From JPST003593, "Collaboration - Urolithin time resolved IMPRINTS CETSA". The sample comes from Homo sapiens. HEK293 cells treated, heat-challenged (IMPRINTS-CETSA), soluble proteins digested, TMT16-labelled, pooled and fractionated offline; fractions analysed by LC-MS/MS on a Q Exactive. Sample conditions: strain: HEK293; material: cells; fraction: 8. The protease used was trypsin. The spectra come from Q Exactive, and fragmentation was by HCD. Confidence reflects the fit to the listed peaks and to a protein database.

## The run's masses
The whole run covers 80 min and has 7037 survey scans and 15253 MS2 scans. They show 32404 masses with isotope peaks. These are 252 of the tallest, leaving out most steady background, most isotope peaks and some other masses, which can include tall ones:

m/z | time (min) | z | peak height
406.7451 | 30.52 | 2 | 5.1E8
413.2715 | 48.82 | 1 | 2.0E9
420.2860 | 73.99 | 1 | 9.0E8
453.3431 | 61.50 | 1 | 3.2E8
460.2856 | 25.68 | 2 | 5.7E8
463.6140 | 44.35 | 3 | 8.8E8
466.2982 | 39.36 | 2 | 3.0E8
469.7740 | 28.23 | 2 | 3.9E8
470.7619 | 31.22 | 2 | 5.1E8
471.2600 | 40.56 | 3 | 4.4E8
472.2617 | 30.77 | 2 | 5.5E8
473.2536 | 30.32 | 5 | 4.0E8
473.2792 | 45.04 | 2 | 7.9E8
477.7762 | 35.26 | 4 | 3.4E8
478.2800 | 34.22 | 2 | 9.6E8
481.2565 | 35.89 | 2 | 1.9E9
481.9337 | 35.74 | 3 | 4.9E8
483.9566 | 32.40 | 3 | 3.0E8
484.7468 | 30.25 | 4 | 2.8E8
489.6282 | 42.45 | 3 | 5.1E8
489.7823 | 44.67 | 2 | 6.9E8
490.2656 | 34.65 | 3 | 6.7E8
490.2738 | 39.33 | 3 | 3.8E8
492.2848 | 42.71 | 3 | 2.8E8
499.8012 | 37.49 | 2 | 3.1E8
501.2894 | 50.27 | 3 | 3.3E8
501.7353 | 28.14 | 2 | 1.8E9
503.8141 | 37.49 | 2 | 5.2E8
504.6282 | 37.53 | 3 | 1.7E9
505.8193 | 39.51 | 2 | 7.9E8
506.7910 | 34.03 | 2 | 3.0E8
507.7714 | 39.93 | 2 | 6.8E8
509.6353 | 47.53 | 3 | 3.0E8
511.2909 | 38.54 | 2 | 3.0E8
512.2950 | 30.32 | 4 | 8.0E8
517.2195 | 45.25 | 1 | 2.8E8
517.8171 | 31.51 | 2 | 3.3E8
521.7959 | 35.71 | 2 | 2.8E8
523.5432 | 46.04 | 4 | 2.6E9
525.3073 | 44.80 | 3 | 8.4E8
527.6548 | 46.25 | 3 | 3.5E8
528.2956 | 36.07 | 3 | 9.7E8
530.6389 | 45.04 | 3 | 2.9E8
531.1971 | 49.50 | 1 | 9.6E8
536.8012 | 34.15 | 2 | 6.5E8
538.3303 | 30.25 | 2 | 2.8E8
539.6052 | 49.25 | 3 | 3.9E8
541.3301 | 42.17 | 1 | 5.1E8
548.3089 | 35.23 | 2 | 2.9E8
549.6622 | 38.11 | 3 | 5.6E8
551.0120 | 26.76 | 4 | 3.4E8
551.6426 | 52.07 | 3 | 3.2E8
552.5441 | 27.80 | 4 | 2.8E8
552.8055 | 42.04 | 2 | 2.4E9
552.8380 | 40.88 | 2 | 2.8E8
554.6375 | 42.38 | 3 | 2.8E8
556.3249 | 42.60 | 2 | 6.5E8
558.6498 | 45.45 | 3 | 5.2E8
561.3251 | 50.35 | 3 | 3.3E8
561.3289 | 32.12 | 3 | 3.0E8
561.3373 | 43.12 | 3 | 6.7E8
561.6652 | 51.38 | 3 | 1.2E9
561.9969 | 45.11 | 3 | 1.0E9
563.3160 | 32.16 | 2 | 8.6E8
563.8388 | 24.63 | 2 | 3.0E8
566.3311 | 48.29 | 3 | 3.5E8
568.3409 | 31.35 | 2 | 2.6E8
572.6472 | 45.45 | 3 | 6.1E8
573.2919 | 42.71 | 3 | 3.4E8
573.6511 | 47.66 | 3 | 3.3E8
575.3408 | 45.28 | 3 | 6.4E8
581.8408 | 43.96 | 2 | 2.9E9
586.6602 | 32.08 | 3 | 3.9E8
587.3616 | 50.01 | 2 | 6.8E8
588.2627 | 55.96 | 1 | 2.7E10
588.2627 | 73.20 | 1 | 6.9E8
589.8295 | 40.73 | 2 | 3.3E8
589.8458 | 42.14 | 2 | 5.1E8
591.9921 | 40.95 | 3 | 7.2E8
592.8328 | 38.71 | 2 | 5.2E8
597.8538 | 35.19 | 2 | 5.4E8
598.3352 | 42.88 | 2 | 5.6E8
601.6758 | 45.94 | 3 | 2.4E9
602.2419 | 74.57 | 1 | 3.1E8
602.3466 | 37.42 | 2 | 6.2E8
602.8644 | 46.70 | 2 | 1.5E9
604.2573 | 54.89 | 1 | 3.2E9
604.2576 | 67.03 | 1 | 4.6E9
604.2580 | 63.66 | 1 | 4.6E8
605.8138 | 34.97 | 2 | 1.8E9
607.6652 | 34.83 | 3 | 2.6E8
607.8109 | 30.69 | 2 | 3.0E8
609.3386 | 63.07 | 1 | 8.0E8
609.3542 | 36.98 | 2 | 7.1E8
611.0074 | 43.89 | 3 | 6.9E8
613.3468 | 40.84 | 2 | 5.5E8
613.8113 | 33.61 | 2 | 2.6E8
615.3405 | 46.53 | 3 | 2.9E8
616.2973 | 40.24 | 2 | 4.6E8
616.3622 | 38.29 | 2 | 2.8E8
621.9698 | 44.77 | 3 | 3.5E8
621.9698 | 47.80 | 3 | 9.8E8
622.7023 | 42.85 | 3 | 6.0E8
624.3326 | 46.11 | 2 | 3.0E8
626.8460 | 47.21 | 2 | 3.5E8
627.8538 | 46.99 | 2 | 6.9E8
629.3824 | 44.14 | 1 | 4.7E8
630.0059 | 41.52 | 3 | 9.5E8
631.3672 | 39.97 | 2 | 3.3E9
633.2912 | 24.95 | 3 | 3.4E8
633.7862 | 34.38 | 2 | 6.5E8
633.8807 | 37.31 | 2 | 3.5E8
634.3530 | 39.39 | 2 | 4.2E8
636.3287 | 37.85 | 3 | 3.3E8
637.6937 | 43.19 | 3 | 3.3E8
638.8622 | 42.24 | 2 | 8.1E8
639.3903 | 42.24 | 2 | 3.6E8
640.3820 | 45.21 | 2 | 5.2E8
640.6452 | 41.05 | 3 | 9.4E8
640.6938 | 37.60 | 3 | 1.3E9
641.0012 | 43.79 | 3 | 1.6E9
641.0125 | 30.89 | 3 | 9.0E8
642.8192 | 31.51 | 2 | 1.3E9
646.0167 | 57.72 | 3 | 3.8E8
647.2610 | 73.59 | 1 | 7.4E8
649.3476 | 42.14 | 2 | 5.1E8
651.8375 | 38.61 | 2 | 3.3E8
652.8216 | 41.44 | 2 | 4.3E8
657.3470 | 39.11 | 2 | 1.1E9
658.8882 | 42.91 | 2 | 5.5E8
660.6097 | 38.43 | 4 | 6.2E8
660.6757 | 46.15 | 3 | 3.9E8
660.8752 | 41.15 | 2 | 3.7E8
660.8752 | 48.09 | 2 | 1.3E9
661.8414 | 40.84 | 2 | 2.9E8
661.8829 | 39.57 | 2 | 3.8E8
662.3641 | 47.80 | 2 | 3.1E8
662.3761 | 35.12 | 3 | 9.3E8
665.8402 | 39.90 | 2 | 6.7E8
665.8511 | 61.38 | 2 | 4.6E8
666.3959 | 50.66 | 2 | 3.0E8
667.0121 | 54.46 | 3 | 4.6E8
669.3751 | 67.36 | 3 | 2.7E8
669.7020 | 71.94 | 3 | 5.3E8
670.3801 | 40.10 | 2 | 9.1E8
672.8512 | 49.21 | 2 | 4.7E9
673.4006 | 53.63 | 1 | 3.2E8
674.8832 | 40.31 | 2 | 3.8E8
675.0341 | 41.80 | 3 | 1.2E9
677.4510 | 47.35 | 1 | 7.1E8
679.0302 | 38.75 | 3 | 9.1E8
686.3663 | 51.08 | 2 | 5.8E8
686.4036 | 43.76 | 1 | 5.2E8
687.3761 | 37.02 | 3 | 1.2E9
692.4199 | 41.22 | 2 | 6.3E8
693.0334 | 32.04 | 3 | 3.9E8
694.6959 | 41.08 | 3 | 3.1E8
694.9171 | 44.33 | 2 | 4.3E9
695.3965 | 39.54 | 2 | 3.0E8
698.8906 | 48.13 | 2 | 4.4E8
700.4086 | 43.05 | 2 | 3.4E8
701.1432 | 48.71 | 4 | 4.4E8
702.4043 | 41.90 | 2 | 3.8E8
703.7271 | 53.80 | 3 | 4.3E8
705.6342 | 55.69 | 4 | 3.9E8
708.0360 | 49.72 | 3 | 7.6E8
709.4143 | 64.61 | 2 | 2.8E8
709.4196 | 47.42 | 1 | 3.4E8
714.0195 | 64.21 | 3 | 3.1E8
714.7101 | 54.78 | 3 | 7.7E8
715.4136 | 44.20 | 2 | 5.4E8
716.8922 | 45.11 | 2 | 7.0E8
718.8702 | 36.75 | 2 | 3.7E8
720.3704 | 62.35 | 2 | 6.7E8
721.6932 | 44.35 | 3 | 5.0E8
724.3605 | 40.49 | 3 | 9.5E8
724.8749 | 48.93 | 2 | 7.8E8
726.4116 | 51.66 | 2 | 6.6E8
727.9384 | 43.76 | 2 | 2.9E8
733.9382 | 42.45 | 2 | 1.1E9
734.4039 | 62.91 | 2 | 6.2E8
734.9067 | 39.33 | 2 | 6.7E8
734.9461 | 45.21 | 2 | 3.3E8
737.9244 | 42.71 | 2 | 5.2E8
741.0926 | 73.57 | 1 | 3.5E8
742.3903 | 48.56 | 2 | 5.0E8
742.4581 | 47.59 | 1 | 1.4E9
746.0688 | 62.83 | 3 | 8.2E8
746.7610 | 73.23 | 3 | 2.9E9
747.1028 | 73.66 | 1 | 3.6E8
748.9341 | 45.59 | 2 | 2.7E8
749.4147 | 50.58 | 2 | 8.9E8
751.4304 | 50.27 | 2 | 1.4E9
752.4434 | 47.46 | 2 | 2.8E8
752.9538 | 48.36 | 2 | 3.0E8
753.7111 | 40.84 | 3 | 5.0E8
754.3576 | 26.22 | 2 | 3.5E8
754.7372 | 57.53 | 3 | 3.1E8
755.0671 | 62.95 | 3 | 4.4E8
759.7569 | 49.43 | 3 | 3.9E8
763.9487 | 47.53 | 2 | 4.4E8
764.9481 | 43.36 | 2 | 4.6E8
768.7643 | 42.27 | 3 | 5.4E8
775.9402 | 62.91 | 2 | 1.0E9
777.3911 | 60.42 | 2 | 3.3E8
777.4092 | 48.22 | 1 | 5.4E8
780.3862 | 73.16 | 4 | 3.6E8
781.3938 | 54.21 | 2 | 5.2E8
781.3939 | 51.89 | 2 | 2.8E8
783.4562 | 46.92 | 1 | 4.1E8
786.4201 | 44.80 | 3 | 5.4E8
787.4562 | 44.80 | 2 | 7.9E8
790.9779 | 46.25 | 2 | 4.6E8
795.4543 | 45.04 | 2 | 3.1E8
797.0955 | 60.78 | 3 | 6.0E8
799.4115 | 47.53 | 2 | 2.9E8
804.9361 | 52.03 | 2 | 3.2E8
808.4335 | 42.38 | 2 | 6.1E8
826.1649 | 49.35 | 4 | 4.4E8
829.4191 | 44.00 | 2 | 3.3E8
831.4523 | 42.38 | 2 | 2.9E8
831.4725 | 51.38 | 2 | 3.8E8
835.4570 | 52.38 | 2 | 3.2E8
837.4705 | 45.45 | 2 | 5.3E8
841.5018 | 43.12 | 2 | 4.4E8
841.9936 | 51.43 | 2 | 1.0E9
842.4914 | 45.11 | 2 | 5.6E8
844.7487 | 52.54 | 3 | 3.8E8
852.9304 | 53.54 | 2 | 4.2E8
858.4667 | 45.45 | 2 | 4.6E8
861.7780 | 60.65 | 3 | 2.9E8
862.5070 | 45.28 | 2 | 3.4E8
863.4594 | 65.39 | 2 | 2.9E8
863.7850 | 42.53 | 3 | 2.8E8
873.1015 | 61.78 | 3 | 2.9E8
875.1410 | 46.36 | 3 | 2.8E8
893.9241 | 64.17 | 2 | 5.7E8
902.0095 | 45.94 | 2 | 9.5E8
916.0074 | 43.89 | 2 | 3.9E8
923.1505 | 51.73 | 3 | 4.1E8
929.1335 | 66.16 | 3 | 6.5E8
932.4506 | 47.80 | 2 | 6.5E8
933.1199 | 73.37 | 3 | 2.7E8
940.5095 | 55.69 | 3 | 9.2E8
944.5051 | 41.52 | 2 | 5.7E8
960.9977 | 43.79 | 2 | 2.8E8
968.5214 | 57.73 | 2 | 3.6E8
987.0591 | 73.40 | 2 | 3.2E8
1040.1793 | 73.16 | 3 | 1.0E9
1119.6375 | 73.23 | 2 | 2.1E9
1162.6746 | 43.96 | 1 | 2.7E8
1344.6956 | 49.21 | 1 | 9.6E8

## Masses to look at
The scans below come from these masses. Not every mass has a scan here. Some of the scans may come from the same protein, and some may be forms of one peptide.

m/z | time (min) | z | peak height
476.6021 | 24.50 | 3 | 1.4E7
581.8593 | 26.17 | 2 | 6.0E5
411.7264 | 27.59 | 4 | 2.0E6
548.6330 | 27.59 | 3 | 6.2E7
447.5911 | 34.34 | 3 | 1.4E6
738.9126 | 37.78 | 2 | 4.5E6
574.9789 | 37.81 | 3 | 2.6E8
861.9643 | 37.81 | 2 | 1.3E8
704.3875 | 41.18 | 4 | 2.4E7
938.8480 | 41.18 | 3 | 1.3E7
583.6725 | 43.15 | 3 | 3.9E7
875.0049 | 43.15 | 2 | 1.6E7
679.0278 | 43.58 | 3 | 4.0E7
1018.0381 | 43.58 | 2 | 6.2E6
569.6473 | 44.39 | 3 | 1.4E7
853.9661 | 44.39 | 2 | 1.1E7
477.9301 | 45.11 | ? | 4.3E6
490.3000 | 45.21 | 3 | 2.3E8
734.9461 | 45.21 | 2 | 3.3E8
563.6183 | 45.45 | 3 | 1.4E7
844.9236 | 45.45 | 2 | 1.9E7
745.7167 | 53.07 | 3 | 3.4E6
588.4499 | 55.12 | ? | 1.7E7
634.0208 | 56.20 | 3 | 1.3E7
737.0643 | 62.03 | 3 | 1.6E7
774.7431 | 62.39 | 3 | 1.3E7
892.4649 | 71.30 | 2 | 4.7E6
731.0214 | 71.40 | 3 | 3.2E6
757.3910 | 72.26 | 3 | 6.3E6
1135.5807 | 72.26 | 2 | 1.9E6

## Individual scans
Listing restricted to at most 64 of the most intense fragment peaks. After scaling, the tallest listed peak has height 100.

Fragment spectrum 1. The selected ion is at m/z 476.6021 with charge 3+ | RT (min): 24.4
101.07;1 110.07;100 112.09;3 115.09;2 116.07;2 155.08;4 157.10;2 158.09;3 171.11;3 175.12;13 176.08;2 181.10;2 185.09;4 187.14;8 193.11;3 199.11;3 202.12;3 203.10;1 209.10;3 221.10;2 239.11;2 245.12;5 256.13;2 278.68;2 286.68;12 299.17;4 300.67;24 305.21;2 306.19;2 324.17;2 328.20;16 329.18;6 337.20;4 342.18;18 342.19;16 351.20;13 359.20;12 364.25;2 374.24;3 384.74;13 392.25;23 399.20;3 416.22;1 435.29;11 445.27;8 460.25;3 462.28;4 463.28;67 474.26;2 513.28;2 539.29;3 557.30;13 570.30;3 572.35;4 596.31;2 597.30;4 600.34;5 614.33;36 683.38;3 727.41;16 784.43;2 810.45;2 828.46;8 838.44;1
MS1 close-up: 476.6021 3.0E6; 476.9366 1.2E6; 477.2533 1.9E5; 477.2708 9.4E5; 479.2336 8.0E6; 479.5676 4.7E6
Identified fragments: 175.12 is y1 | 359.20 is y3 | 460.25 is y4 | 557.30 is y5 | 614.33 is y6 | 727.41 is y7 | 828.46 is y8 | 392.25 is b1 | 463.28 is b2 | 600.34 is b3 | 300.67 is b3²⁺ | 351.20 is b4²⁺ | 158.09 is y1-NH3 | 245.12 is y2-NH3 | 342.18 is y3-NH3 | 539.29 is y5-H2O | 596.31 is y6-H2O | 597.30 is y6-NH3 | 810.45 is y8-H2O | 474.26 is y9-H2O²⁺ | 445.27 is b2-H2O | 683.38 is b4-H2O | 342.19 is b4-H2O²⁺ | 364.25 is a1 | 435.29 is a2 | 572.35 is a3 | 155.08 is int. GP | 157.10 is int. PS-CO | 171.11 is int. LG | 181.10 is int. PT-H2O | 185.09 is int. PS | 199.11 is int. PT | 209.10 is int. AH | 221.10 is int. HT-H2O | 239.11 is int. HT | 256.13 is int. GPT | 110.07 is H immonium | 112.09 is R-NH3 immonium | 305.21 is whole tag
Sequence: (tmtpro)-SAHTLGPTPSR
Confidence: 0.99

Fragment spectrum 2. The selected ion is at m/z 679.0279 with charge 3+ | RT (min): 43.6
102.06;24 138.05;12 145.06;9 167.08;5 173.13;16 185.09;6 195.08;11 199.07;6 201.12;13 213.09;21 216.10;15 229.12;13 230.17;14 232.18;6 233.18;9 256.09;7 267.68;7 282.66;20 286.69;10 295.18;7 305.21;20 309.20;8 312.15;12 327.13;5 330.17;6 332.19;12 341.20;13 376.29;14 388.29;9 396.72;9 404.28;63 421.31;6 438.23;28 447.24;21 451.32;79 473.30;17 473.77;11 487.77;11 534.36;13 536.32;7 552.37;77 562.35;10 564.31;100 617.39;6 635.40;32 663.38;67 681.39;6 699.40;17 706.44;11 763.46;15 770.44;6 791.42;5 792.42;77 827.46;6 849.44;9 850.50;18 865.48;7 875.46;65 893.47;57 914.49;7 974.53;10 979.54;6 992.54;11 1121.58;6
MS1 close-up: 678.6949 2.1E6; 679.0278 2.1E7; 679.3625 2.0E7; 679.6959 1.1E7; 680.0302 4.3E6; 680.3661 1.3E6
Identified fragments: 451.32 is y1 | 552.37 is y2 | 699.40 is y3 | 770.44 is y4 | 827.46 is y5 | 914.49 is y6 | 404.28 is b1 | 564.31 is b2 | 663.38 is b3 | 792.42 is b4 | 893.47 is b5 | 992.54 is b6 | 1121.58 is b7 | 534.36 is y2-H2O | 267.68 is y2-H2O²⁺ | 635.40 is y3-CH4SO | 681.39 is y3-H2O | 341.20 is y3-H2O²⁺ | 706.44 is y4-CH4SO | 763.46 is y5-CH4SO | 850.50 is y6-CH4SO | 979.54 is y7-CH4SO | 875.46 is b5-H2O | 974.53 is b6-H2O | 376.29 is a1 | 536.32 is a2 | 865.48 is a5 | 145.06 is int. SG | 173.13 is int. TV-CO | 201.12 is int. TV | 216.10 is int. SGA | 229.12 is int. VE | 312.15 is int. VET-H2O | 330.17 is int. VET | 102.06 is E immonium | 305.21 is whole tag
Sequence: (tmtpro)-VC(cam)VETVESGAM(ox)TK(tmtpro)
Confidence: 0.99

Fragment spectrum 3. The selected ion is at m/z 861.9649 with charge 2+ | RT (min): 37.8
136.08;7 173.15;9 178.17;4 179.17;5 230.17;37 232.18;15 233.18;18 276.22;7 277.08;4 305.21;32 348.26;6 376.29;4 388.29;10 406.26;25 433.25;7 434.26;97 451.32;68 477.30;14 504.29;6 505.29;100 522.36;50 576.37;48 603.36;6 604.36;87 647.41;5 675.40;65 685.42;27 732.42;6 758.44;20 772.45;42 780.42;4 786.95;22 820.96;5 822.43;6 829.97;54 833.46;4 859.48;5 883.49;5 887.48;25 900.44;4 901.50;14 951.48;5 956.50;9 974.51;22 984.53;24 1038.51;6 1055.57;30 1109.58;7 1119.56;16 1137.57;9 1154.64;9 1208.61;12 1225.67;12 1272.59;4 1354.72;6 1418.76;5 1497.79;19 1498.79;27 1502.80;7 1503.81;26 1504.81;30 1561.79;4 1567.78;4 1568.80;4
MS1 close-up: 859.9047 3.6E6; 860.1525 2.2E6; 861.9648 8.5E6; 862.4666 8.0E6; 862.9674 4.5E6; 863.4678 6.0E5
Identified fragments: 451.32 is y1 | 522.36 is y2 | 685.42 is y3 | 772.45 is y4 | 901.50 is y5 | 1119.56 is y7 | 434.26 is b1 | 505.29 is b2 | 604.36 is b3 | 675.40 is b4 | 822.43 is b5 | 951.48 is b6 | 1038.51 is b7 | 883.49 is y5-H2O | 984.53 is y6-CH4SO | 1055.57 is y7-CH4SO | 1154.64 is y8-CH4SO | 1225.67 is y9-CH4SO | 758.44 is b5-CH4SO | 887.48 is b6-CH4SO | 974.51 is b7-CH4SO | 1137.57 is b8-CH4SO | 1208.61 is b9-CH4SO | 406.26 is a1 | 477.30 is a2 | 576.37 is a3 | 647.41 is a4 | 829.97 is p-CH4SO²⁺ | 277.08 is int. M(ox)E | 136.08 is Y immonium | 305.21 is whole tag
Sequence: (tmtpro)-EAVAM(ox)ESYAK(tmtpro)
Confidence: 0.99

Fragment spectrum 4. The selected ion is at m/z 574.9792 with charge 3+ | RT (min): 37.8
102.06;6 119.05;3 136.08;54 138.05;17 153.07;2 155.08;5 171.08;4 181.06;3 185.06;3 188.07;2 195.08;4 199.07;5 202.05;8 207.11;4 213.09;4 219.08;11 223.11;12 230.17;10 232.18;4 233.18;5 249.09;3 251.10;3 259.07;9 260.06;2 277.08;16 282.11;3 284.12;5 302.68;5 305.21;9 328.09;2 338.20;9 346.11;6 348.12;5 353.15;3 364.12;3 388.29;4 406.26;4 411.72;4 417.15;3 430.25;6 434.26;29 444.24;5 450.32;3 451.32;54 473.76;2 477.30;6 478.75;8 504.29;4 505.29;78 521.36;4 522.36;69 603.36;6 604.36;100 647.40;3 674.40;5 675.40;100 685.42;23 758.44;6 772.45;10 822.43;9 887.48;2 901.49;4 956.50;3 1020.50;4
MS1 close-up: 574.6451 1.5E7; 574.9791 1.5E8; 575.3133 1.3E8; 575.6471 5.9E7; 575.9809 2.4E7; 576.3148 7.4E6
Same neutral mass as scan 3, at another charge and at about the same time. Shared peaks include that scan's b3, b4, b5, y1, y2, y3, y4 and y5.
Identified fragments: 451.32 is y1 | 522.36 is y2 | 685.42 is y3 | 772.45 is y4 | 901.49 is y5 | 434.26 is b1 | 505.29 is b2 | 604.36 is b3 | 675.40 is b4 | 822.43 is b5 | 758.44 is b5-CH4SO | 887.48 is b6-CH4SO | 1020.50 is b7-H2O | 406.26 is a1 | 477.30 is a2 | 647.40 is a4 | 219.08 is int. AM(ox) | 223.11 is int. SY-CO | 249.09 is int. M(ox)E-CO | 251.10 is int. SY | 259.07 is int. M(ox)E-H2O | 277.08 is int. M(ox)E | 346.11 is int. M(ox)ES-H2O | 348.12 is int. AM(ox)E | 364.12 is int. M(ox)ES | 102.06 is E immonium | 136.08 is Y immonium | 305.21 is whole tag
Sequence: (tmtpro)-EAVAM(ox)ESYAK(tmtpro)
Confidence: 0.99

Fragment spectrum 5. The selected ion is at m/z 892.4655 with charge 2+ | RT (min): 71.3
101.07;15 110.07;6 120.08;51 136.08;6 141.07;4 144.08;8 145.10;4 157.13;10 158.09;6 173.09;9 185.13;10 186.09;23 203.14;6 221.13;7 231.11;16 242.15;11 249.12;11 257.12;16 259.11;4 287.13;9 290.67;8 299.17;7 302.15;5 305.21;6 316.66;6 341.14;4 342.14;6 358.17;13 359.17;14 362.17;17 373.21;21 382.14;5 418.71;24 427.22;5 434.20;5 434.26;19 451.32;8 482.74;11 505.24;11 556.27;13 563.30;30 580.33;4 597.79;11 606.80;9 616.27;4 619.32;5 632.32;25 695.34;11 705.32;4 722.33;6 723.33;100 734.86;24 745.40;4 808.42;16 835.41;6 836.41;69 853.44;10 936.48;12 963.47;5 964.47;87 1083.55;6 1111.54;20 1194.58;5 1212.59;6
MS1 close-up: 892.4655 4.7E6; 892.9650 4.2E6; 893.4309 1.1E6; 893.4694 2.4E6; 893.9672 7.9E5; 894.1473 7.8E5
Identified fragments: 203.14 is y2 | 434.26 is b1 | 563.30 is b2 | 723.33 is b3 | 836.41 is b4 | 964.47 is b5 | 1111.54 is b6 | 1212.59 is b7 | 185.13 is y2-H2O | 705.32 is b3-H2O | 1194.58 is b7-H2O | 695.34 is a3 | 808.42 is a4 | 936.48 is a5 | 1083.55 is a6 | 145.10 is int. TA-CO | 158.09 is int. AN-CO | 173.09 is int. TA | 186.09 is int. AN | 221.13 is int. FT-CO | 231.11 is int. FT-H2O | 242.15 is int. LQ | 249.12 is int. FT | 257.12 is int. ANA | 287.13 is int. TAN | 299.17 is int. NAL | 358.17 is int. TANA | 434.20 is int. FTAN | 101.07 is Q immonium | 120.08 is F immonium | 305.21 is whole tag
Sequence: (tmtpro)-EEC(cam)LQFTANALAL
Confidence: 0.99

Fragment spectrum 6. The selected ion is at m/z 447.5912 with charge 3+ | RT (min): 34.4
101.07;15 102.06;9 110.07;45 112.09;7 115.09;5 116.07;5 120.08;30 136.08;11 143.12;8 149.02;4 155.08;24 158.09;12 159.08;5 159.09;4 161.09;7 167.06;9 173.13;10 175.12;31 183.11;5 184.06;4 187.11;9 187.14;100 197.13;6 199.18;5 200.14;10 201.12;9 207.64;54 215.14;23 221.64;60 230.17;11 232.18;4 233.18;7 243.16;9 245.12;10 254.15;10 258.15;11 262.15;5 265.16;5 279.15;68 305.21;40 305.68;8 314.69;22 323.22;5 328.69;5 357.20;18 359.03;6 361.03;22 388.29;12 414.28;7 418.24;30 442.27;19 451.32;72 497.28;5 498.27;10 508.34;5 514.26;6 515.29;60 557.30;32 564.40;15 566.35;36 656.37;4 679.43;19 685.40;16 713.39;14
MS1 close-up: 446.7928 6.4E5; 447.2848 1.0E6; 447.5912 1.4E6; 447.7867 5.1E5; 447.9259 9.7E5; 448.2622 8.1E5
Identified fragments: 175.12 is y1 | 262.15 is y2 | 418.24 is y4 | 515.29 is y5 | 258.15 is y5²⁺ | 314.69 is y6²⁺ | 685.40 is y7 | 442.27 is b1 | 221.64 is b1²⁺ | 557.30 is b2 | 279.15 is b2²⁺ | 656.37 is b3 | 328.69 is b3²⁺ | 713.39 is b4 | 357.20 is b4²⁺ | 158.09 is y1-NH3 | 245.12 is y2-NH3 | 497.28 is y5-H2O | 498.27 is y5-NH3 | 305.68 is y6-H2O²⁺ | 414.28 is a1 | 155.08 is int. PG | 187.11 is int. VS | 254.15 is int. PGV | 110.07 is H immonium | 112.09 is R-NH3 immonium | 305.21 is whole tag
Sequence: (tmtpro)-HDVGLPGVSR
Confidence: 0.99

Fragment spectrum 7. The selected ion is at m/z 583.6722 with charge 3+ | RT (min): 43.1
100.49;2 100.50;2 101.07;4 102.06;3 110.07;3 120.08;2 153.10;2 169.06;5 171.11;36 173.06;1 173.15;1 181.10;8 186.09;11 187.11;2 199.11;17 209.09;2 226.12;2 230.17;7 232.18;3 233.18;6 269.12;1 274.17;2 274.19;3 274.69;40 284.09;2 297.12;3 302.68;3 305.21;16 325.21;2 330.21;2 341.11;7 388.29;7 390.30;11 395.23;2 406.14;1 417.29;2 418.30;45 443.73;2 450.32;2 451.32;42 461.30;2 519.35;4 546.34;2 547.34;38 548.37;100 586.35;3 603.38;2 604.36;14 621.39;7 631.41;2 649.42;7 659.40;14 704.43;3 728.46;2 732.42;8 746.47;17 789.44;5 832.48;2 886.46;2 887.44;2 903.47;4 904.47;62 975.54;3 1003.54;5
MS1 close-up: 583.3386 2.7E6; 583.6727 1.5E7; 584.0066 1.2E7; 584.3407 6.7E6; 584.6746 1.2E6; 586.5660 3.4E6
Identified fragments: 451.32 is y1 | 548.37 is y2 | 274.69 is y2²⁺ | 649.42 is y3 | 325.21 is y3²⁺ | 746.47 is y4 | 418.30 is b1 | 547.34 is b2 | 604.36 is b3 | 732.42 is b4 | 789.44 is b5 | 904.47 is b6 | 1003.54 is b7 | 631.41 is y3-H2O | 728.46 is y4-H2O | 586.35 is b3-H2O | 886.46 is b6-H2O | 887.44 is b6-NH3 | 390.30 is a1 | 519.35 is a2 | 704.43 is a4 | 975.54 is a7 | 171.11 is int. PT-CO | 173.06 is int. GD | 181.10 is int. PT-H2O | 186.09 is int. GQ | 199.11 is int. PT | 101.07 is Q immonium | 102.06 is E immonium | 305.21 is whole tag
Sequence: (tmtpro)-LEGQGDVPTPK(tmtpro)
Confidence: 0.99

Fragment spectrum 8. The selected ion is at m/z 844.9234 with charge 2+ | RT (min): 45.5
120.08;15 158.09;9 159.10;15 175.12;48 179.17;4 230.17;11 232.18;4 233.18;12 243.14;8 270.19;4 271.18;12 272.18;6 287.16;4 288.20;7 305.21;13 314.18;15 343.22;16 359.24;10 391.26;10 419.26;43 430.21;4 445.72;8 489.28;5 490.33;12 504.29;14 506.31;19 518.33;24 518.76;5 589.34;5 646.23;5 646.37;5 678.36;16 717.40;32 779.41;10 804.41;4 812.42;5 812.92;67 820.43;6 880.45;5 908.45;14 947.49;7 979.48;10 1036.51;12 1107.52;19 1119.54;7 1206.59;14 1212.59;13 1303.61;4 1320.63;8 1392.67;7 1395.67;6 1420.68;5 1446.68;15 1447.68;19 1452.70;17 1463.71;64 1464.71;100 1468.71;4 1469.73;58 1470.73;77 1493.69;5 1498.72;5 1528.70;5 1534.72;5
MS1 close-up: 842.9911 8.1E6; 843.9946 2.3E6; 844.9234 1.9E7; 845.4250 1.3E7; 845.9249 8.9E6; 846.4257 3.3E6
Identified fragments: 175.12 is y1 | 288.20 is y2 | 359.24 is y3 | 506.31 is y4 | 419.26 is b1 | 518.33 is b2 | 678.36 is b3 | 779.41 is b4 | 908.45 is b5 | 979.48 is b6 | 1036.51 is b7 | 158.09 is y1-NH3 | 270.19 is y2-H2O | 271.18 is y2-NH3 | 489.28 is y4-NH3 | 589.34 is y5-CH4SO | 646.37 is y6-CH4SO | 717.40 is y7-CH4SO | 947.49 is y9-CH4SO | 1107.52 is y10-CH4SO | 1206.59 is y11-CH4SO | 1119.54 is b8-CH4SO | 391.26 is a1 | 490.33 is a2 | 880.45 is a5 | 812.92 is p-CH4SO²⁺ | 120.08 is F immonium | 305.21 is whole tag
Sequence: (tmtpro)-NVC(cam)TEAGM(ox)FAIR
Confidence: 0.99

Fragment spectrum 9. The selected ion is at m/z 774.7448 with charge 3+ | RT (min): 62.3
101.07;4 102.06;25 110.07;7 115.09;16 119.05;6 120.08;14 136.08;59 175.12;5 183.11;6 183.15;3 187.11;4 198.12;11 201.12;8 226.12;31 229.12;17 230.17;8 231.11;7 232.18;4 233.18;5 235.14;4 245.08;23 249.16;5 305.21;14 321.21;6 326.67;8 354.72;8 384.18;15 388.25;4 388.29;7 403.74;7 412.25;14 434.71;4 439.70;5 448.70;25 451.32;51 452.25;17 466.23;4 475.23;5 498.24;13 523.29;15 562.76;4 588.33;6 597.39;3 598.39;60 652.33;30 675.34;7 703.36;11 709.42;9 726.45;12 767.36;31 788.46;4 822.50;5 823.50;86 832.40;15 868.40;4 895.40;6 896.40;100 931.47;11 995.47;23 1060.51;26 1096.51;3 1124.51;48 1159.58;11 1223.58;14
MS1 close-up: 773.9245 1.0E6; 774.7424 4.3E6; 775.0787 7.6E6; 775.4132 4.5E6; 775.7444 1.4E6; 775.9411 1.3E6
Identified fragments: 451.32 is y1 | 598.39 is y2 | 726.45 is y3 | 823.50 is y4 | 412.25 is y4²⁺ | 452.25 is b1 | 523.29 is b2 | 652.33 is b3 | 767.36 is b4 | 896.40 is b5 | 995.47 is b6 | 1124.51 is b7 | 1223.58 is b8 | 709.42 is y3-NH3 | 403.74 is y4-NH3²⁺ | 588.33 is b3-CH4SO | 703.36 is b4-CH4SO | 832.40 is b5-CH4SO | 931.47 is b6-CH4SO | 1060.51 is b7-CH4SO | 1159.58 is b8-CH4SO | 868.40 is a5 | 1096.51 is a7 | 198.12 is int. PQ-CO | 201.12 is int. EV-CO | 226.12 is int. PQ | 229.12 is int. EV | 245.08 is int. ED | 101.07 is Q immonium | 102.06 is E immonium | 120.08 is F immonium | 136.08 is Y immonium | 305.21 is whole tag
Sequence: (tmtpro)-M(ox)AEDEVEVYIPQFK(tmtpro)
Confidence: 0.99

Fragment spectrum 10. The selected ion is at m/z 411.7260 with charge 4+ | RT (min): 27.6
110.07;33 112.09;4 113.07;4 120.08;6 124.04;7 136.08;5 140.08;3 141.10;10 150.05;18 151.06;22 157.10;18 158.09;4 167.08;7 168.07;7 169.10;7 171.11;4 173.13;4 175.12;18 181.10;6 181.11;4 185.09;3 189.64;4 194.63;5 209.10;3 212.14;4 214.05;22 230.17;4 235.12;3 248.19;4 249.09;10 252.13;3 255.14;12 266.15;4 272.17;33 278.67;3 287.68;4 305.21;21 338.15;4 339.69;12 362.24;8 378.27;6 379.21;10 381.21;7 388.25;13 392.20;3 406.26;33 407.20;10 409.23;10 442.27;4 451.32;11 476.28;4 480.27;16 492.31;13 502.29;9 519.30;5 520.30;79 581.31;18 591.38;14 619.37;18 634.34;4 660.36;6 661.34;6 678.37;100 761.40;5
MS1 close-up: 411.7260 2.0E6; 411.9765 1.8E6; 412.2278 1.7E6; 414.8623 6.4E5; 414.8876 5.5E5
Identified fragments: 175.12 is y1 | 272.17 is y2 | 409.23 is y3 | 480.27 is y4 | 581.31 is y5 | 678.37 is y6 | 339.69 is y6²⁺ | 406.26 is b1 | 520.30 is b2 | 619.37 is b3 | 158.09 is y1-NH3 | 255.14 is y2-NH3 | 392.20 is y3-NH3 | 660.36 is y6-H2O | 661.34 is y6-NH3 | 761.40 is y7-CH4SO | 502.29 is b2-H2O | 378.27 is a1 | 492.31 is a2 | 591.38 is a3 | 181.11 is int. AH-CO | 209.10 is int. AH | 235.12 is int. HP | 249.09 is int. TM(ox) | 407.20 is int. PTAH | 110.07 is H immonium | 112.09 is R-NH3 immonium | 305.21 is whole tag
Sequence: (tmtpro)-TNVVTM(ox)PTAHPR
Confidence: 0.99

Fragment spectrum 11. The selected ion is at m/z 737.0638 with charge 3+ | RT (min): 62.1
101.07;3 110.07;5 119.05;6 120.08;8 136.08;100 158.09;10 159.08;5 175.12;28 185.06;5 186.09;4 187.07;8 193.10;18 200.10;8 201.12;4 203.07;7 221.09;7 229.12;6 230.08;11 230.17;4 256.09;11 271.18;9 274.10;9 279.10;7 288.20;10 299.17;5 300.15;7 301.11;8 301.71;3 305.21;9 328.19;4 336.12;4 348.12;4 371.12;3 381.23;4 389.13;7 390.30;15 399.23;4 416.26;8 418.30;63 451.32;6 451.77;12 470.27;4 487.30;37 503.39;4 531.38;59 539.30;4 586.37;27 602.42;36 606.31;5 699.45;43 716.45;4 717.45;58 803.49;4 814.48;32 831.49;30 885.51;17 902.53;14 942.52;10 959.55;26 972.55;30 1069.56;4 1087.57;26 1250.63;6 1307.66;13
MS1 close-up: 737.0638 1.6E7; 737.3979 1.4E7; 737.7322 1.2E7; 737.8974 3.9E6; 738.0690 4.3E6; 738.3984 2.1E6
Identified fragments: 175.12 is y1 | 288.20 is y2 | 416.26 is y3 | 487.30 is y4 | 586.37 is y5 | 699.45 is y6 | 814.48 is y7 | 885.51 is y8 | 972.55 is y9 | 1087.57 is y10 | 1250.63 is y11 | 1307.66 is y12 | 418.30 is b1 | 531.38 is b2 | 602.42 is b3 | 717.45 is b4 | 831.49 is b5 | 902.53 is b6 | 959.55 is b7 | 158.09 is y1-NH3 | 271.18 is y2-NH3 | 399.23 is y3-NH3 | 470.27 is y4-NH3 | 1069.56 is y10-H2O | 942.52 is b7-NH3 | 390.30 is a1 | 503.39 is a2 | 803.49 is a5 | 159.08 is int. SA | 185.06 is int. DS-H2O | 186.09 is int. NA | 187.07 is int. AD | 193.10 is int. GY-CO | 200.10 is int. AQ | 201.12 is int. DL-CO | 203.07 is int. DS | 221.09 is int. GY | 229.12 is int. DL | 230.08 is int. DN | 256.09 is int. DSA-H2O | 274.10 is int. DSA | 279.10 is int. YD | 299.17 is int. VAQ | 300.15 is int. IAD | 301.11 is int. ADN | 328.19 is int. DLV | 336.12 is int. GYD | 389.13 is int. DSAD | 101.07 is Q immonium | 136.08 is Y immonium | 305.21 is whole tag
Sequence: (tmtpro)-IIADNAGYDSADLVAQLR
Confidence: 0.99

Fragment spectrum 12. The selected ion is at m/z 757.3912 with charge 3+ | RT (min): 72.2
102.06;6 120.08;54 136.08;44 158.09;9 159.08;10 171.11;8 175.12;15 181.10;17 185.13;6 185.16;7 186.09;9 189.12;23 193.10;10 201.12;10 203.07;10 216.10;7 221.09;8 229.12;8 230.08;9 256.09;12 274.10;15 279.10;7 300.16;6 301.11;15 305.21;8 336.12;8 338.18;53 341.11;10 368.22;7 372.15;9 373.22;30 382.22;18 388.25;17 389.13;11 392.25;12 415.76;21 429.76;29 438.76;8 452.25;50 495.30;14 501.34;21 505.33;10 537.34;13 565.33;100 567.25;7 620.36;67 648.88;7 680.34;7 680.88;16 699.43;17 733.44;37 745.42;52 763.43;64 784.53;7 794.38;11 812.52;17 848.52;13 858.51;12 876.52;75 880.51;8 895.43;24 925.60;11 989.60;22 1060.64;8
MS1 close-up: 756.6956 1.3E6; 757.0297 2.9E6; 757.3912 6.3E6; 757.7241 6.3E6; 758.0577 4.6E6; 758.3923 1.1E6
Identified fragments: 189.12 is y2 | 452.25 is b1 | 565.33 is b2 | 763.43 is b4 | 876.52 is b5 | 989.60 is b6 | 1060.64 is b7 | 171.11 is y2-H2O | 501.34 is b2-CH4SO | 699.43 is b4-CH4SO | 745.42 is b4-H2O | 812.52 is b5-CH4SO | 858.51 is b5-H2O | 925.60 is b6-CH4SO | 537.34 is a2 | 848.52 is a5 | 256.09 is int. DSA-H2O | 274.10 is int. DSA | 300.16 is int. IAD | 301.11 is int. ADN | 336.12 is int. GYD | 372.15 is int. ADNA | 389.13 is int. DSAD | 136.08 is Y immonium | 305.21 is whole tag
Sequence: (tmtpro)-M(ox)LPTIIADNAGYDSADLVA
Confidence: 0.90

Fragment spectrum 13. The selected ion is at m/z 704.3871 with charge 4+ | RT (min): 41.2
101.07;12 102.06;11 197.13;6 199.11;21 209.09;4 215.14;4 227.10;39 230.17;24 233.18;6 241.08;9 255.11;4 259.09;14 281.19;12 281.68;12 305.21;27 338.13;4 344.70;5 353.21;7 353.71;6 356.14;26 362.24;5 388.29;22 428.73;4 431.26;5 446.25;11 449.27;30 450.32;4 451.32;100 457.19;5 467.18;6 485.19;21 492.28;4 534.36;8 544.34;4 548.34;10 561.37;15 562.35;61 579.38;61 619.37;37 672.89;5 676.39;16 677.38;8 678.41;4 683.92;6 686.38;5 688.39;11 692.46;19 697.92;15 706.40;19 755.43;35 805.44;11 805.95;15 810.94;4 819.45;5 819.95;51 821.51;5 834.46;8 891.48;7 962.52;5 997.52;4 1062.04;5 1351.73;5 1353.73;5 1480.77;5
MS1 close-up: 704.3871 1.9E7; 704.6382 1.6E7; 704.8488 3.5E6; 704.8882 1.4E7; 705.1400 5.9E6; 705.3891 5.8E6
Identified fragments: 451.32 is y1 | 579.38 is y2 | 692.46 is y3 | 821.51 is y4 | 362.24 is b1 | 449.27 is b2 | 562.35 is b3 | 619.37 is b4 | 706.40 is b5 | 834.46 is b6 | 891.48 is b7 | 962.52 is b8 | 697.92 is b9²⁺ | 755.43 is b10²⁺ | 819.95 is b11²⁺ | 997.52 is b14²⁺ | 1062.04 is b15²⁺ | 561.37 is y2-H2O | 281.68 is y2-NH3²⁺ | 431.26 is b2-H2O | 544.34 is b3-H2O | 688.39 is b5-H2O | 810.94 is b11-H2O²⁺ | 534.36 is a3 | 678.41 is a5 | 199.11 is int. EP-CO | 209.09 is int. EP-H2O | 227.10 is int. EP | 241.08 is int. EE-H2O | 259.09 is int. EE | 338.13 is int. EPE-H2O | 356.14 is int. EPE | 485.19 is int. EPEE | 548.34 is int. K(tmtpro)D | 676.39 is int. GAK(tmtpro)D | 677.38 is int. K(tmtpro)DE | 101.07 is Q immonium | 102.06 is E immonium | 305.21 is whole tag
Sequence: (tmtpro)-GSLGSQGAK(tmtpro)DEPEEELQK(tmtpro)
Confidence: 0.99

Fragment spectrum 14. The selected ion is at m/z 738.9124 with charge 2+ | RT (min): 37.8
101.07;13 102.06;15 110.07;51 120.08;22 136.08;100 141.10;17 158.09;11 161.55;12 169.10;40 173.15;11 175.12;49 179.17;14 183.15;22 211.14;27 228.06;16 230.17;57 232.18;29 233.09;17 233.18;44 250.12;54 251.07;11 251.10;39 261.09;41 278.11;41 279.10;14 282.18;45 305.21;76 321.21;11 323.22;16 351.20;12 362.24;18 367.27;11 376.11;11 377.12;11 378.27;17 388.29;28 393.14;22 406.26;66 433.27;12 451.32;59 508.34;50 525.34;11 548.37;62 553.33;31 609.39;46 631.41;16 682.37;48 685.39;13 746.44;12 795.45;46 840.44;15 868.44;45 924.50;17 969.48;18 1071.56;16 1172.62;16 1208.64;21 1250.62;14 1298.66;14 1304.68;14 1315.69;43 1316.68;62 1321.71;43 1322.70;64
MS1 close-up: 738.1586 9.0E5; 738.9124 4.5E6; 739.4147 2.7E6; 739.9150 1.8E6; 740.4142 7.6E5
Identified fragments: 451.32 is y1 | 508.34 is y2 | 609.39 is y3 | 795.45 is y5 | 924.50 is y6 | 1071.56 is y7 | 406.26 is b1 | 553.33 is b2 | 682.37 is b3 | 868.44 is b5 | 969.48 is b6 | 378.27 is a1 | 525.34 is a2 | 840.44 is a5 | 102.06 is E immonium | 120.08 is F immonium | 305.21 is whole tag
Sequence: (tmtpro)-TFEGETGK(tmtpro)
Confidence: 0.99

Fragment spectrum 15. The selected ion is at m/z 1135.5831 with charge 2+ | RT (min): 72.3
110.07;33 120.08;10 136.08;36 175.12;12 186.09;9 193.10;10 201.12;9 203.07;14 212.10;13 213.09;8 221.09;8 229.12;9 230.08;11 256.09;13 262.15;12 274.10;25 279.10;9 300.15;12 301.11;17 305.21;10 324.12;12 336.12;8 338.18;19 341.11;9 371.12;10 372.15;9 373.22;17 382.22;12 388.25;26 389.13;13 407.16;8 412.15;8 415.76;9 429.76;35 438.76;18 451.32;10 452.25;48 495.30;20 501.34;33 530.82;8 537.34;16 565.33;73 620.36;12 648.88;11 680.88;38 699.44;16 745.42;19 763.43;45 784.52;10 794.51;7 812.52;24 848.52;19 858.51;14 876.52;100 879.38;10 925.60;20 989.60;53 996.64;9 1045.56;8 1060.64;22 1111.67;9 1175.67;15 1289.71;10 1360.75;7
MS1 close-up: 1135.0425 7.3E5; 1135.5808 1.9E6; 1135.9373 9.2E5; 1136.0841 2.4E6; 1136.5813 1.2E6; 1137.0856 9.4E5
The same neutral mass as scan 12, at another charge and at about the same time. Shared peaks include that scan's b1, b2, b4, b5, b6 and b7.
Identified fragments: 452.25 is b1 | 565.33 is b2 | 763.43 is b4 | 876.52 is b5 | 989.60 is b6 | 1060.64 is b7 | 1175.67 is b8 | 1289.71 is b9 | 1360.75 is b10 | 501.34 is b2-CH4SO | 699.44 is b4-CH4SO | 745.42 is b4-H2O | 812.52 is b5-CH4SO | 858.51 is b5-H2O | 925.60 is b6-CH4SO | 996.64 is b7-CH4SO | 1111.67 is b8-CH4SO | 537.34 is a2 | 848.52 is a5 | 256.09 is int. DSA-H2O | 274.10 is int. DSA | 300.15 is int. IAD | 301.11 is int. ADN | 336.12 is int. GYD | 372.15 is int. ADNA | 389.13 is int. DSAD | 407.16 is int. AGYD | 136.08 is Y immonium | 305.21 is whole tag
Sequence: (tmtpro)-M(ox)LPTIIADNAGYDSADLVA
Confidence: 0.99

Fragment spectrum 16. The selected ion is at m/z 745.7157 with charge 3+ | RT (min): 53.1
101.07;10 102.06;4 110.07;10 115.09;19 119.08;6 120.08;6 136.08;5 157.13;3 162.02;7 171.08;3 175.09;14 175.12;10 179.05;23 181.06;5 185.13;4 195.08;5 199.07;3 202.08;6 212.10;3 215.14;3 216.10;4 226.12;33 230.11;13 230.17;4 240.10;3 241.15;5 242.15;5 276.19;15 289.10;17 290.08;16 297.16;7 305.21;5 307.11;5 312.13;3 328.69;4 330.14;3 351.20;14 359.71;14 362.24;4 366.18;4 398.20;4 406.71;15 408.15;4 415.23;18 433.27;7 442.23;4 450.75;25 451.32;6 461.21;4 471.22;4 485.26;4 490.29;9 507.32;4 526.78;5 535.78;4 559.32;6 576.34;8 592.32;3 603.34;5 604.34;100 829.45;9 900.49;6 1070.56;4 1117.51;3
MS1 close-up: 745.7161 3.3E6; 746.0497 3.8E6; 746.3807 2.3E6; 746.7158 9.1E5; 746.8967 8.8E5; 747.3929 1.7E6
Identified fragments: 179.05 is y1 | 307.11 is y2 | 408.15 is y3 | 362.24 is b1 | 433.27 is b2 | 490.29 is b3 | 604.34 is b4 | 829.45 is b6 | 900.49 is b7 | 289.10 is y2-H2O | 290.08 is y2-NH3 | 1070.56 is b9-H2O | 576.34 is a4 | 297.16 is int. PQA | 312.13 is int. QSN-H2O | 330.14 is int. QSN | 101.07 is Q immonium | 305.21 is whole tag
Sequence: (tmtpro)-GAGNPQASTLALQSNITQC(cam)
Confidence: 0.99

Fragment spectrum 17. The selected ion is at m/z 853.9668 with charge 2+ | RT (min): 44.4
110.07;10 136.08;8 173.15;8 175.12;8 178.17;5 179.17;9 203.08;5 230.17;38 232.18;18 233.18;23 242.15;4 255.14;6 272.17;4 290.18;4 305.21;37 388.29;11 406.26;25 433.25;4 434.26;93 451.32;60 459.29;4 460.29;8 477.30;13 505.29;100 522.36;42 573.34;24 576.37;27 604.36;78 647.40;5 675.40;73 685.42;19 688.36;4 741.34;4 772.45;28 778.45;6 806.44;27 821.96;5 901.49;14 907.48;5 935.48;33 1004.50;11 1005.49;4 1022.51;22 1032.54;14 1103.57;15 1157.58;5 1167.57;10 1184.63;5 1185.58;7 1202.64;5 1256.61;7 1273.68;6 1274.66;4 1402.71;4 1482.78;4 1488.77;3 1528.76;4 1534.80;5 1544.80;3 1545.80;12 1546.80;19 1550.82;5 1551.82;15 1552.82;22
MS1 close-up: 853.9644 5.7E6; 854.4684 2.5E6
Compared with scan 3, this peptide measures about 16.00 Da lighter. The peaks in common include that scan's b2, b3, b4, y1, y2, y3, y4 and y5. Shifted by that mass: scan 3's b5 to 806.44, b6 to 935.48, b7 to 1022.51, y7 to 1103.57.
Identified fragments: 451.32 is y1 | 522.36 is y2 | 685.42 is y3 | 772.45 is y4 | 901.49 is y5 | 1032.54 is y6 | 1103.57 is y7 | 1202.64 is y8 | 1273.68 is y9 | 434.26 is b1 | 505.29 is b2 | 604.36 is b3 | 675.40 is b4 | 806.44 is b5 | 935.48 is b6 | 1022.51 is b7 | 1185.58 is b8 | 1256.61 is b9 | 1184.63 is y8-H2O | 1004.50 is b7-H2O | 1167.57 is b8-H2O | 406.26 is a1 | 477.30 is a2 | 576.37 is a3 | 647.40 is a4 | 778.45 is a5 | 907.48 is a6 | 1157.58 is a8 | 203.08 is int. AM | 242.15 is int. AVA | 136.08 is Y immonium | 305.21 is whole tag
Sequence: (tmtpro)-EAVAMESYAK(tmtpro)
Confidence: 0.99

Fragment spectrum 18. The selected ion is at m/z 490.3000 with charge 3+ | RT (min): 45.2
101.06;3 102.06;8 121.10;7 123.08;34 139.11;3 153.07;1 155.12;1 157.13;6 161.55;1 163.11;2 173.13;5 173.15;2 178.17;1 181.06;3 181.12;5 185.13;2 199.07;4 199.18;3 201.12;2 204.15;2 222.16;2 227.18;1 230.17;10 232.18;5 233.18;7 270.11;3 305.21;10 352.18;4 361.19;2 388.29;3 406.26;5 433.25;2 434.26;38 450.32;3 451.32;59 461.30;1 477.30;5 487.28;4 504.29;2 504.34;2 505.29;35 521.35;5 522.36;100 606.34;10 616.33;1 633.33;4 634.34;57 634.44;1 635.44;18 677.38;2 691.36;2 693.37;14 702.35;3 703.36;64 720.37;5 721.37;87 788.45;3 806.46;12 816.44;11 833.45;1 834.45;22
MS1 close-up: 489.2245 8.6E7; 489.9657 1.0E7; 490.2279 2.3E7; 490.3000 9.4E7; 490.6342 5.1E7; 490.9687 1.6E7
Identified fragments: 451.32 is y1 | 522.36 is y2 | 635.44 is y3 | 434.26 is b1 | 505.29 is b2 | 634.34 is b3 | 721.37 is b4 | 834.45 is b5 | 487.28 is b2-H2O | 616.33 is b3-H2O | 703.36 is b4-H2O | 816.44 is b5-H2O | 406.26 is a1 | 477.30 is a2 | 606.34 is a3 | 693.37 is a4 | 806.46 is a5 | 157.13 is int. IA-CO | 173.13 is int. SL-CO | 185.13 is int. IA | 199.18 is int. LI-CO | 201.12 is int. SL | 227.18 is int. LI | 102.06 is E immonium | 305.21 is whole tag
Sequence: (tmtpro)-EAESLIAK(tmtpro)
Confidence: 0.99

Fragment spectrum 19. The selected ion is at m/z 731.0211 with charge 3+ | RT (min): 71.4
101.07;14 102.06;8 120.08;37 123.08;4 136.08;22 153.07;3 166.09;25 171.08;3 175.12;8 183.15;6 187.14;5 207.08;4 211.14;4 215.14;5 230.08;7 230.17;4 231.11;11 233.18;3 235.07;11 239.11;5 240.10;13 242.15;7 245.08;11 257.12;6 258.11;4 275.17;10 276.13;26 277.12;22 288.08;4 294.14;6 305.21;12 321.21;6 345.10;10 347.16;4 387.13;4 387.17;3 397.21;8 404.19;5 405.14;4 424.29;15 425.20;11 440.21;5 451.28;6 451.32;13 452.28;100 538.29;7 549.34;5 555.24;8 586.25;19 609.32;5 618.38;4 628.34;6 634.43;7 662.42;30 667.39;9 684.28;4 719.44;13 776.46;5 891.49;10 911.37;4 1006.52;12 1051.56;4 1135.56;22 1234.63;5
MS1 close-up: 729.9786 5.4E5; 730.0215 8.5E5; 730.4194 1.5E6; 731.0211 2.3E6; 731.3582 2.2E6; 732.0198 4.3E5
Identified fragments: 166.09 is y1 | 294.14 is y2 | 452.28 is b1 | 549.34 is b2 | 662.42 is b3 | 719.44 is b4 | 776.46 is b5 | 891.49 is b6 | 1006.52 is b7 | 1135.56 is b8 | 1234.63 is b9 | 276.13 is y2-H2O | 277.12 is y2-NH3 | 404.19 is y3-H2O | 424.29 is a1 | 634.43 is a3 | 183.15 is int. PL-CO | 187.14 is int. TL-CO | 207.08 is int. M(ox)S-CO | 211.14 is int. PL | 215.14 is int. TL | 230.08 is int. GGD | 235.07 is int. M(ox)S | 242.15 is int. LQ | 245.08 is int. DE | 257.12 is int. QQ | 288.08 is int. GDD | 345.10 is int. GGDD | 440.21 is int. PLGGD | 555.24 is int. PLGGDD | 101.07 is Q immonium | 102.06 is E immonium | 120.08 is F immonium | 305.21 is whole tag
Sequence: (tmtpro)-FPLGGDDEVM(ox)SSTLQQF
Confidence: 0.99

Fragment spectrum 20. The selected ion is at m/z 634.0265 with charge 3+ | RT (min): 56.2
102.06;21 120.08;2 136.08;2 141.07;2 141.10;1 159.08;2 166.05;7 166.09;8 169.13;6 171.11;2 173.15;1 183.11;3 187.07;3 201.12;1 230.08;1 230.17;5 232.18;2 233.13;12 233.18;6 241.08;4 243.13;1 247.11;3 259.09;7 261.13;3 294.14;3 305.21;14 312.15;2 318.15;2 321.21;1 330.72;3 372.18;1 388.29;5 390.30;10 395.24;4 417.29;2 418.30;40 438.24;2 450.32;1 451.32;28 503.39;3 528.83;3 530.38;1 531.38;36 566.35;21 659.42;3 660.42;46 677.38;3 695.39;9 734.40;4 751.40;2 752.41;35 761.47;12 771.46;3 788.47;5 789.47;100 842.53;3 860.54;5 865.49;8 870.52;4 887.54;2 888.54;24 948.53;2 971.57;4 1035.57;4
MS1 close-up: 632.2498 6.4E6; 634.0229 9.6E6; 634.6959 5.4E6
Identified fragments: 451.32 is y1 | 566.35 is y2 | 695.39 is y3 | 752.41 is y4 | 865.49 is y5 | 418.30 is b1 | 531.38 is b2 | 660.42 is b3 | 789.47 is b4 | 888.54 is b5 | 1035.57 is b6 | 677.38 is y3-H2O | 734.40 is y4-H2O | 948.53 is y6-CH4SO | 771.46 is b4-H2O | 870.52 is b5-H2O | 971.57 is b6-CH4SO | 390.30 is a1 | 503.39 is a2 | 761.47 is a4 | 860.54 is a5 | 159.08 is int. GE-CO | 171.11 is int. IG | 187.07 is int. GE | 233.13 is int. M(ox)I-CO | 241.08 is int. EE-H2O | 243.13 is int. IE | 247.11 is int. VM(ox) | 259.09 is int. EE | 261.13 is int. M(ox)I | 318.15 is int. M(ox)IG | 372.18 is int. IEE | 102.06 is E immonium | 305.21 is whole tag
Sequence: (tmtpro)-LIEEVM(ox)IGEDK(tmtpro)
Confidence: 0.99

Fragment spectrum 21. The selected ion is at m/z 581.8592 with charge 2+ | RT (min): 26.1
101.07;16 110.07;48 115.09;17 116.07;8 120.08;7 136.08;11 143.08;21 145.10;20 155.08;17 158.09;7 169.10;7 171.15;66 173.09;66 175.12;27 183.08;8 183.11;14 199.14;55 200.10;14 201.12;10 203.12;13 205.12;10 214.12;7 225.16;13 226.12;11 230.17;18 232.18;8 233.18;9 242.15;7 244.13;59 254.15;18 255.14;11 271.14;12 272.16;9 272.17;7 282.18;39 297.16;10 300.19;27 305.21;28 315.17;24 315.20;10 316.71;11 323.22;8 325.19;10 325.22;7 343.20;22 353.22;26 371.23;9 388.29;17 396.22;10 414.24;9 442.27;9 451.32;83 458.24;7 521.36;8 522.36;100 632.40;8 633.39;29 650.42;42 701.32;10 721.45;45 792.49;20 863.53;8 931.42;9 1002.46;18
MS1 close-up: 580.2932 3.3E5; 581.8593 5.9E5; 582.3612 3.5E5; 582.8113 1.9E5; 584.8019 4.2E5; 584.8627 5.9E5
Identified fragments: 451.32 is y1 | 522.36 is y2 | 650.42 is y3 | 721.45 is y4 | 792.49 is y5 | 863.53 is y6 | 199.14 is b2 | 300.19 is b3 | 371.23 is b4 | 442.27 is b5 | 632.40 is y3-H2O | 633.39 is y3-NH3 | 282.18 is b3-H2O | 353.22 is b4-H2O | 171.15 is a2 | 115.09 is int. AA-CO | 143.08 is int. AA | 145.10 is int. TA-CO | 155.08 is int. TA-H2O | 173.09 is int. TA | 183.11 is int. VT-H2O | 200.10 is int. AQ | 201.12 is int. VT | 214.12 is int. AAA | 226.12 is int. TAA-H2O | 244.13 is int. TAA | 254.15 is int. VTA-H2O | 271.14 is int. AAQ | 272.16 is int. VTA | 315.17 is int. TAAA | 343.20 is int. VTAA | 101.07 is Q immonium | 305.21 is whole tag
Sequence: VVTAAAQAK(tmtpro)
Confidence: 0.99

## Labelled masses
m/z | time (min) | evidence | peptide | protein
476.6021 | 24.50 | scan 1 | (tmtpro)-SAHTLGPTPSR | TCOF1
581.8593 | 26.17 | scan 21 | VVTAAAQAK(tmtpro) | TCOF1
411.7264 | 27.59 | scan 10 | (tmtpro)-TNVVTM(ox)PTAHPR | TCOF1
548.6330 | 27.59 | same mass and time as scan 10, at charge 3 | (tmtpro)-TNVVTM(ox)PTAHPR | TCOF1
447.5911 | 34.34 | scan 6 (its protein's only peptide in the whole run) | (tmtpro)-HDVGLPGVSR | NOP14 (rests on one peptide)
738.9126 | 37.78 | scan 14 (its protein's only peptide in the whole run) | (tmtpro)-TFEGETGK(tmtpro) | LXN (rests on one peptide)
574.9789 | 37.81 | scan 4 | (tmtpro)-EAVAM(ox)ESYAK(tmtpro) | CCT2
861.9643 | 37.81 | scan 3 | (tmtpro)-EAVAM(ox)ESYAK(tmtpro) | CCT2
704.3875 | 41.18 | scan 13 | (tmtpro)-GSLGSQGAK(tmtpro)DEPEEELQK(tmtpro) | TCOF1
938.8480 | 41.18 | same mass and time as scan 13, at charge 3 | (tmtpro)-GSLGSQGAK(tmtpro)DEPEEELQK(tmtpro) | TCOF1
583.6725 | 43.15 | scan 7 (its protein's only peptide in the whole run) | (tmtpro)-LEGQGDVPTPK(tmtpro) | SUGT1 (rests on one peptide)
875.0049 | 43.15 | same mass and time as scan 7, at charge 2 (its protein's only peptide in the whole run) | (tmtpro)-LEGQGDVPTPK(tmtpro) | SUGT1 (rests on one peptide)
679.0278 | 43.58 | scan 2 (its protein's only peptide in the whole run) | (tmtpro)-VC(cam)VETVESGAM(ox)TK(tmtpro) | IDH2 (rests on one peptide)
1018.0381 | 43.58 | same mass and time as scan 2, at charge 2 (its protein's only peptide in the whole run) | (tmtpro)-VC(cam)VETVESGAM(ox)TK(tmtpro) | IDH2 (rests on one peptide)
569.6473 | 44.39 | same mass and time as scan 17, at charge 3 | (tmtpro)-EAVAMESYAK(tmtpro) | CCT2
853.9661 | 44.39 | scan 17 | (tmtpro)-EAVAMESYAK(tmtpro) | CCT2
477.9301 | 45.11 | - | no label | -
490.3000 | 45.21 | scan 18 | (tmtpro)-EAESLIAK(tmtpro) | CCT2
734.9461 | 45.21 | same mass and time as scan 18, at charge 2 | (tmtpro)-EAESLIAK(tmtpro) | CCT2
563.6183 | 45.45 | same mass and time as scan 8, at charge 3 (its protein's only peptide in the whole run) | (tmtpro)-NVC(cam)TEAGM(ox)FAIR | PSMC6 (rests on one peptide)
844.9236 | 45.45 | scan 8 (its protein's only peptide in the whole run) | (tmtpro)-NVC(cam)TEAGM(ox)FAIR | PSMC6 (rests on one peptide)
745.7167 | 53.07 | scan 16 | (tmtpro)-GAGNPQASTLALQSNITQC(cam) | TCOF1
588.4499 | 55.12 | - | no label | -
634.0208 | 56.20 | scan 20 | (tmtpro)-LIEEVM(ox)IGEDK(tmtpro) | CCT2
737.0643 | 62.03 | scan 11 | (tmtpro)-IIADNAGYDSADLVAQLR | CCT2
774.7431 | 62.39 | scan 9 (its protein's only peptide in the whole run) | (tmtpro)-M(ox)AEDEVEVYIPQFK(tmtpro) | SERPINB2 (rests on one peptide)
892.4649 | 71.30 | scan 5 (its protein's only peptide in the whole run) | (tmtpro)-EEC(cam)LQFTANALAL | PSMB6 (rests on one peptide)
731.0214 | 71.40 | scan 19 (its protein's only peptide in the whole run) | (tmtpro)-FPLGGDDEVM(ox)SSTLQQF | APPL1 (rests on one peptide)
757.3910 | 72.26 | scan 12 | (tmtpro)-M(ox)LPTIIADNAGYDSADLVA | CCT2
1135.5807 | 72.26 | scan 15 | (tmtpro)-M(ox)LPTIIADNAGYDSADLVA | CCT2

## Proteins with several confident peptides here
- Scans 1, 10, 13, 16 and 21: 5 peptides of Treacle protein (TCOF1, Q13428). These scans cover residues 812-820, 1019-1030, 1168-1178, 1280-1298 and 1406-1423 of its 1488 residues.
- Scans 3, 4, 11, 12, 15, 17, 18 and 20: 5 peptides of T-complex protein 1 subunit beta (CCT2, P78371). These scans cover residues 112-119, 348-358, 432-441 and 445-466 of its 535 residues.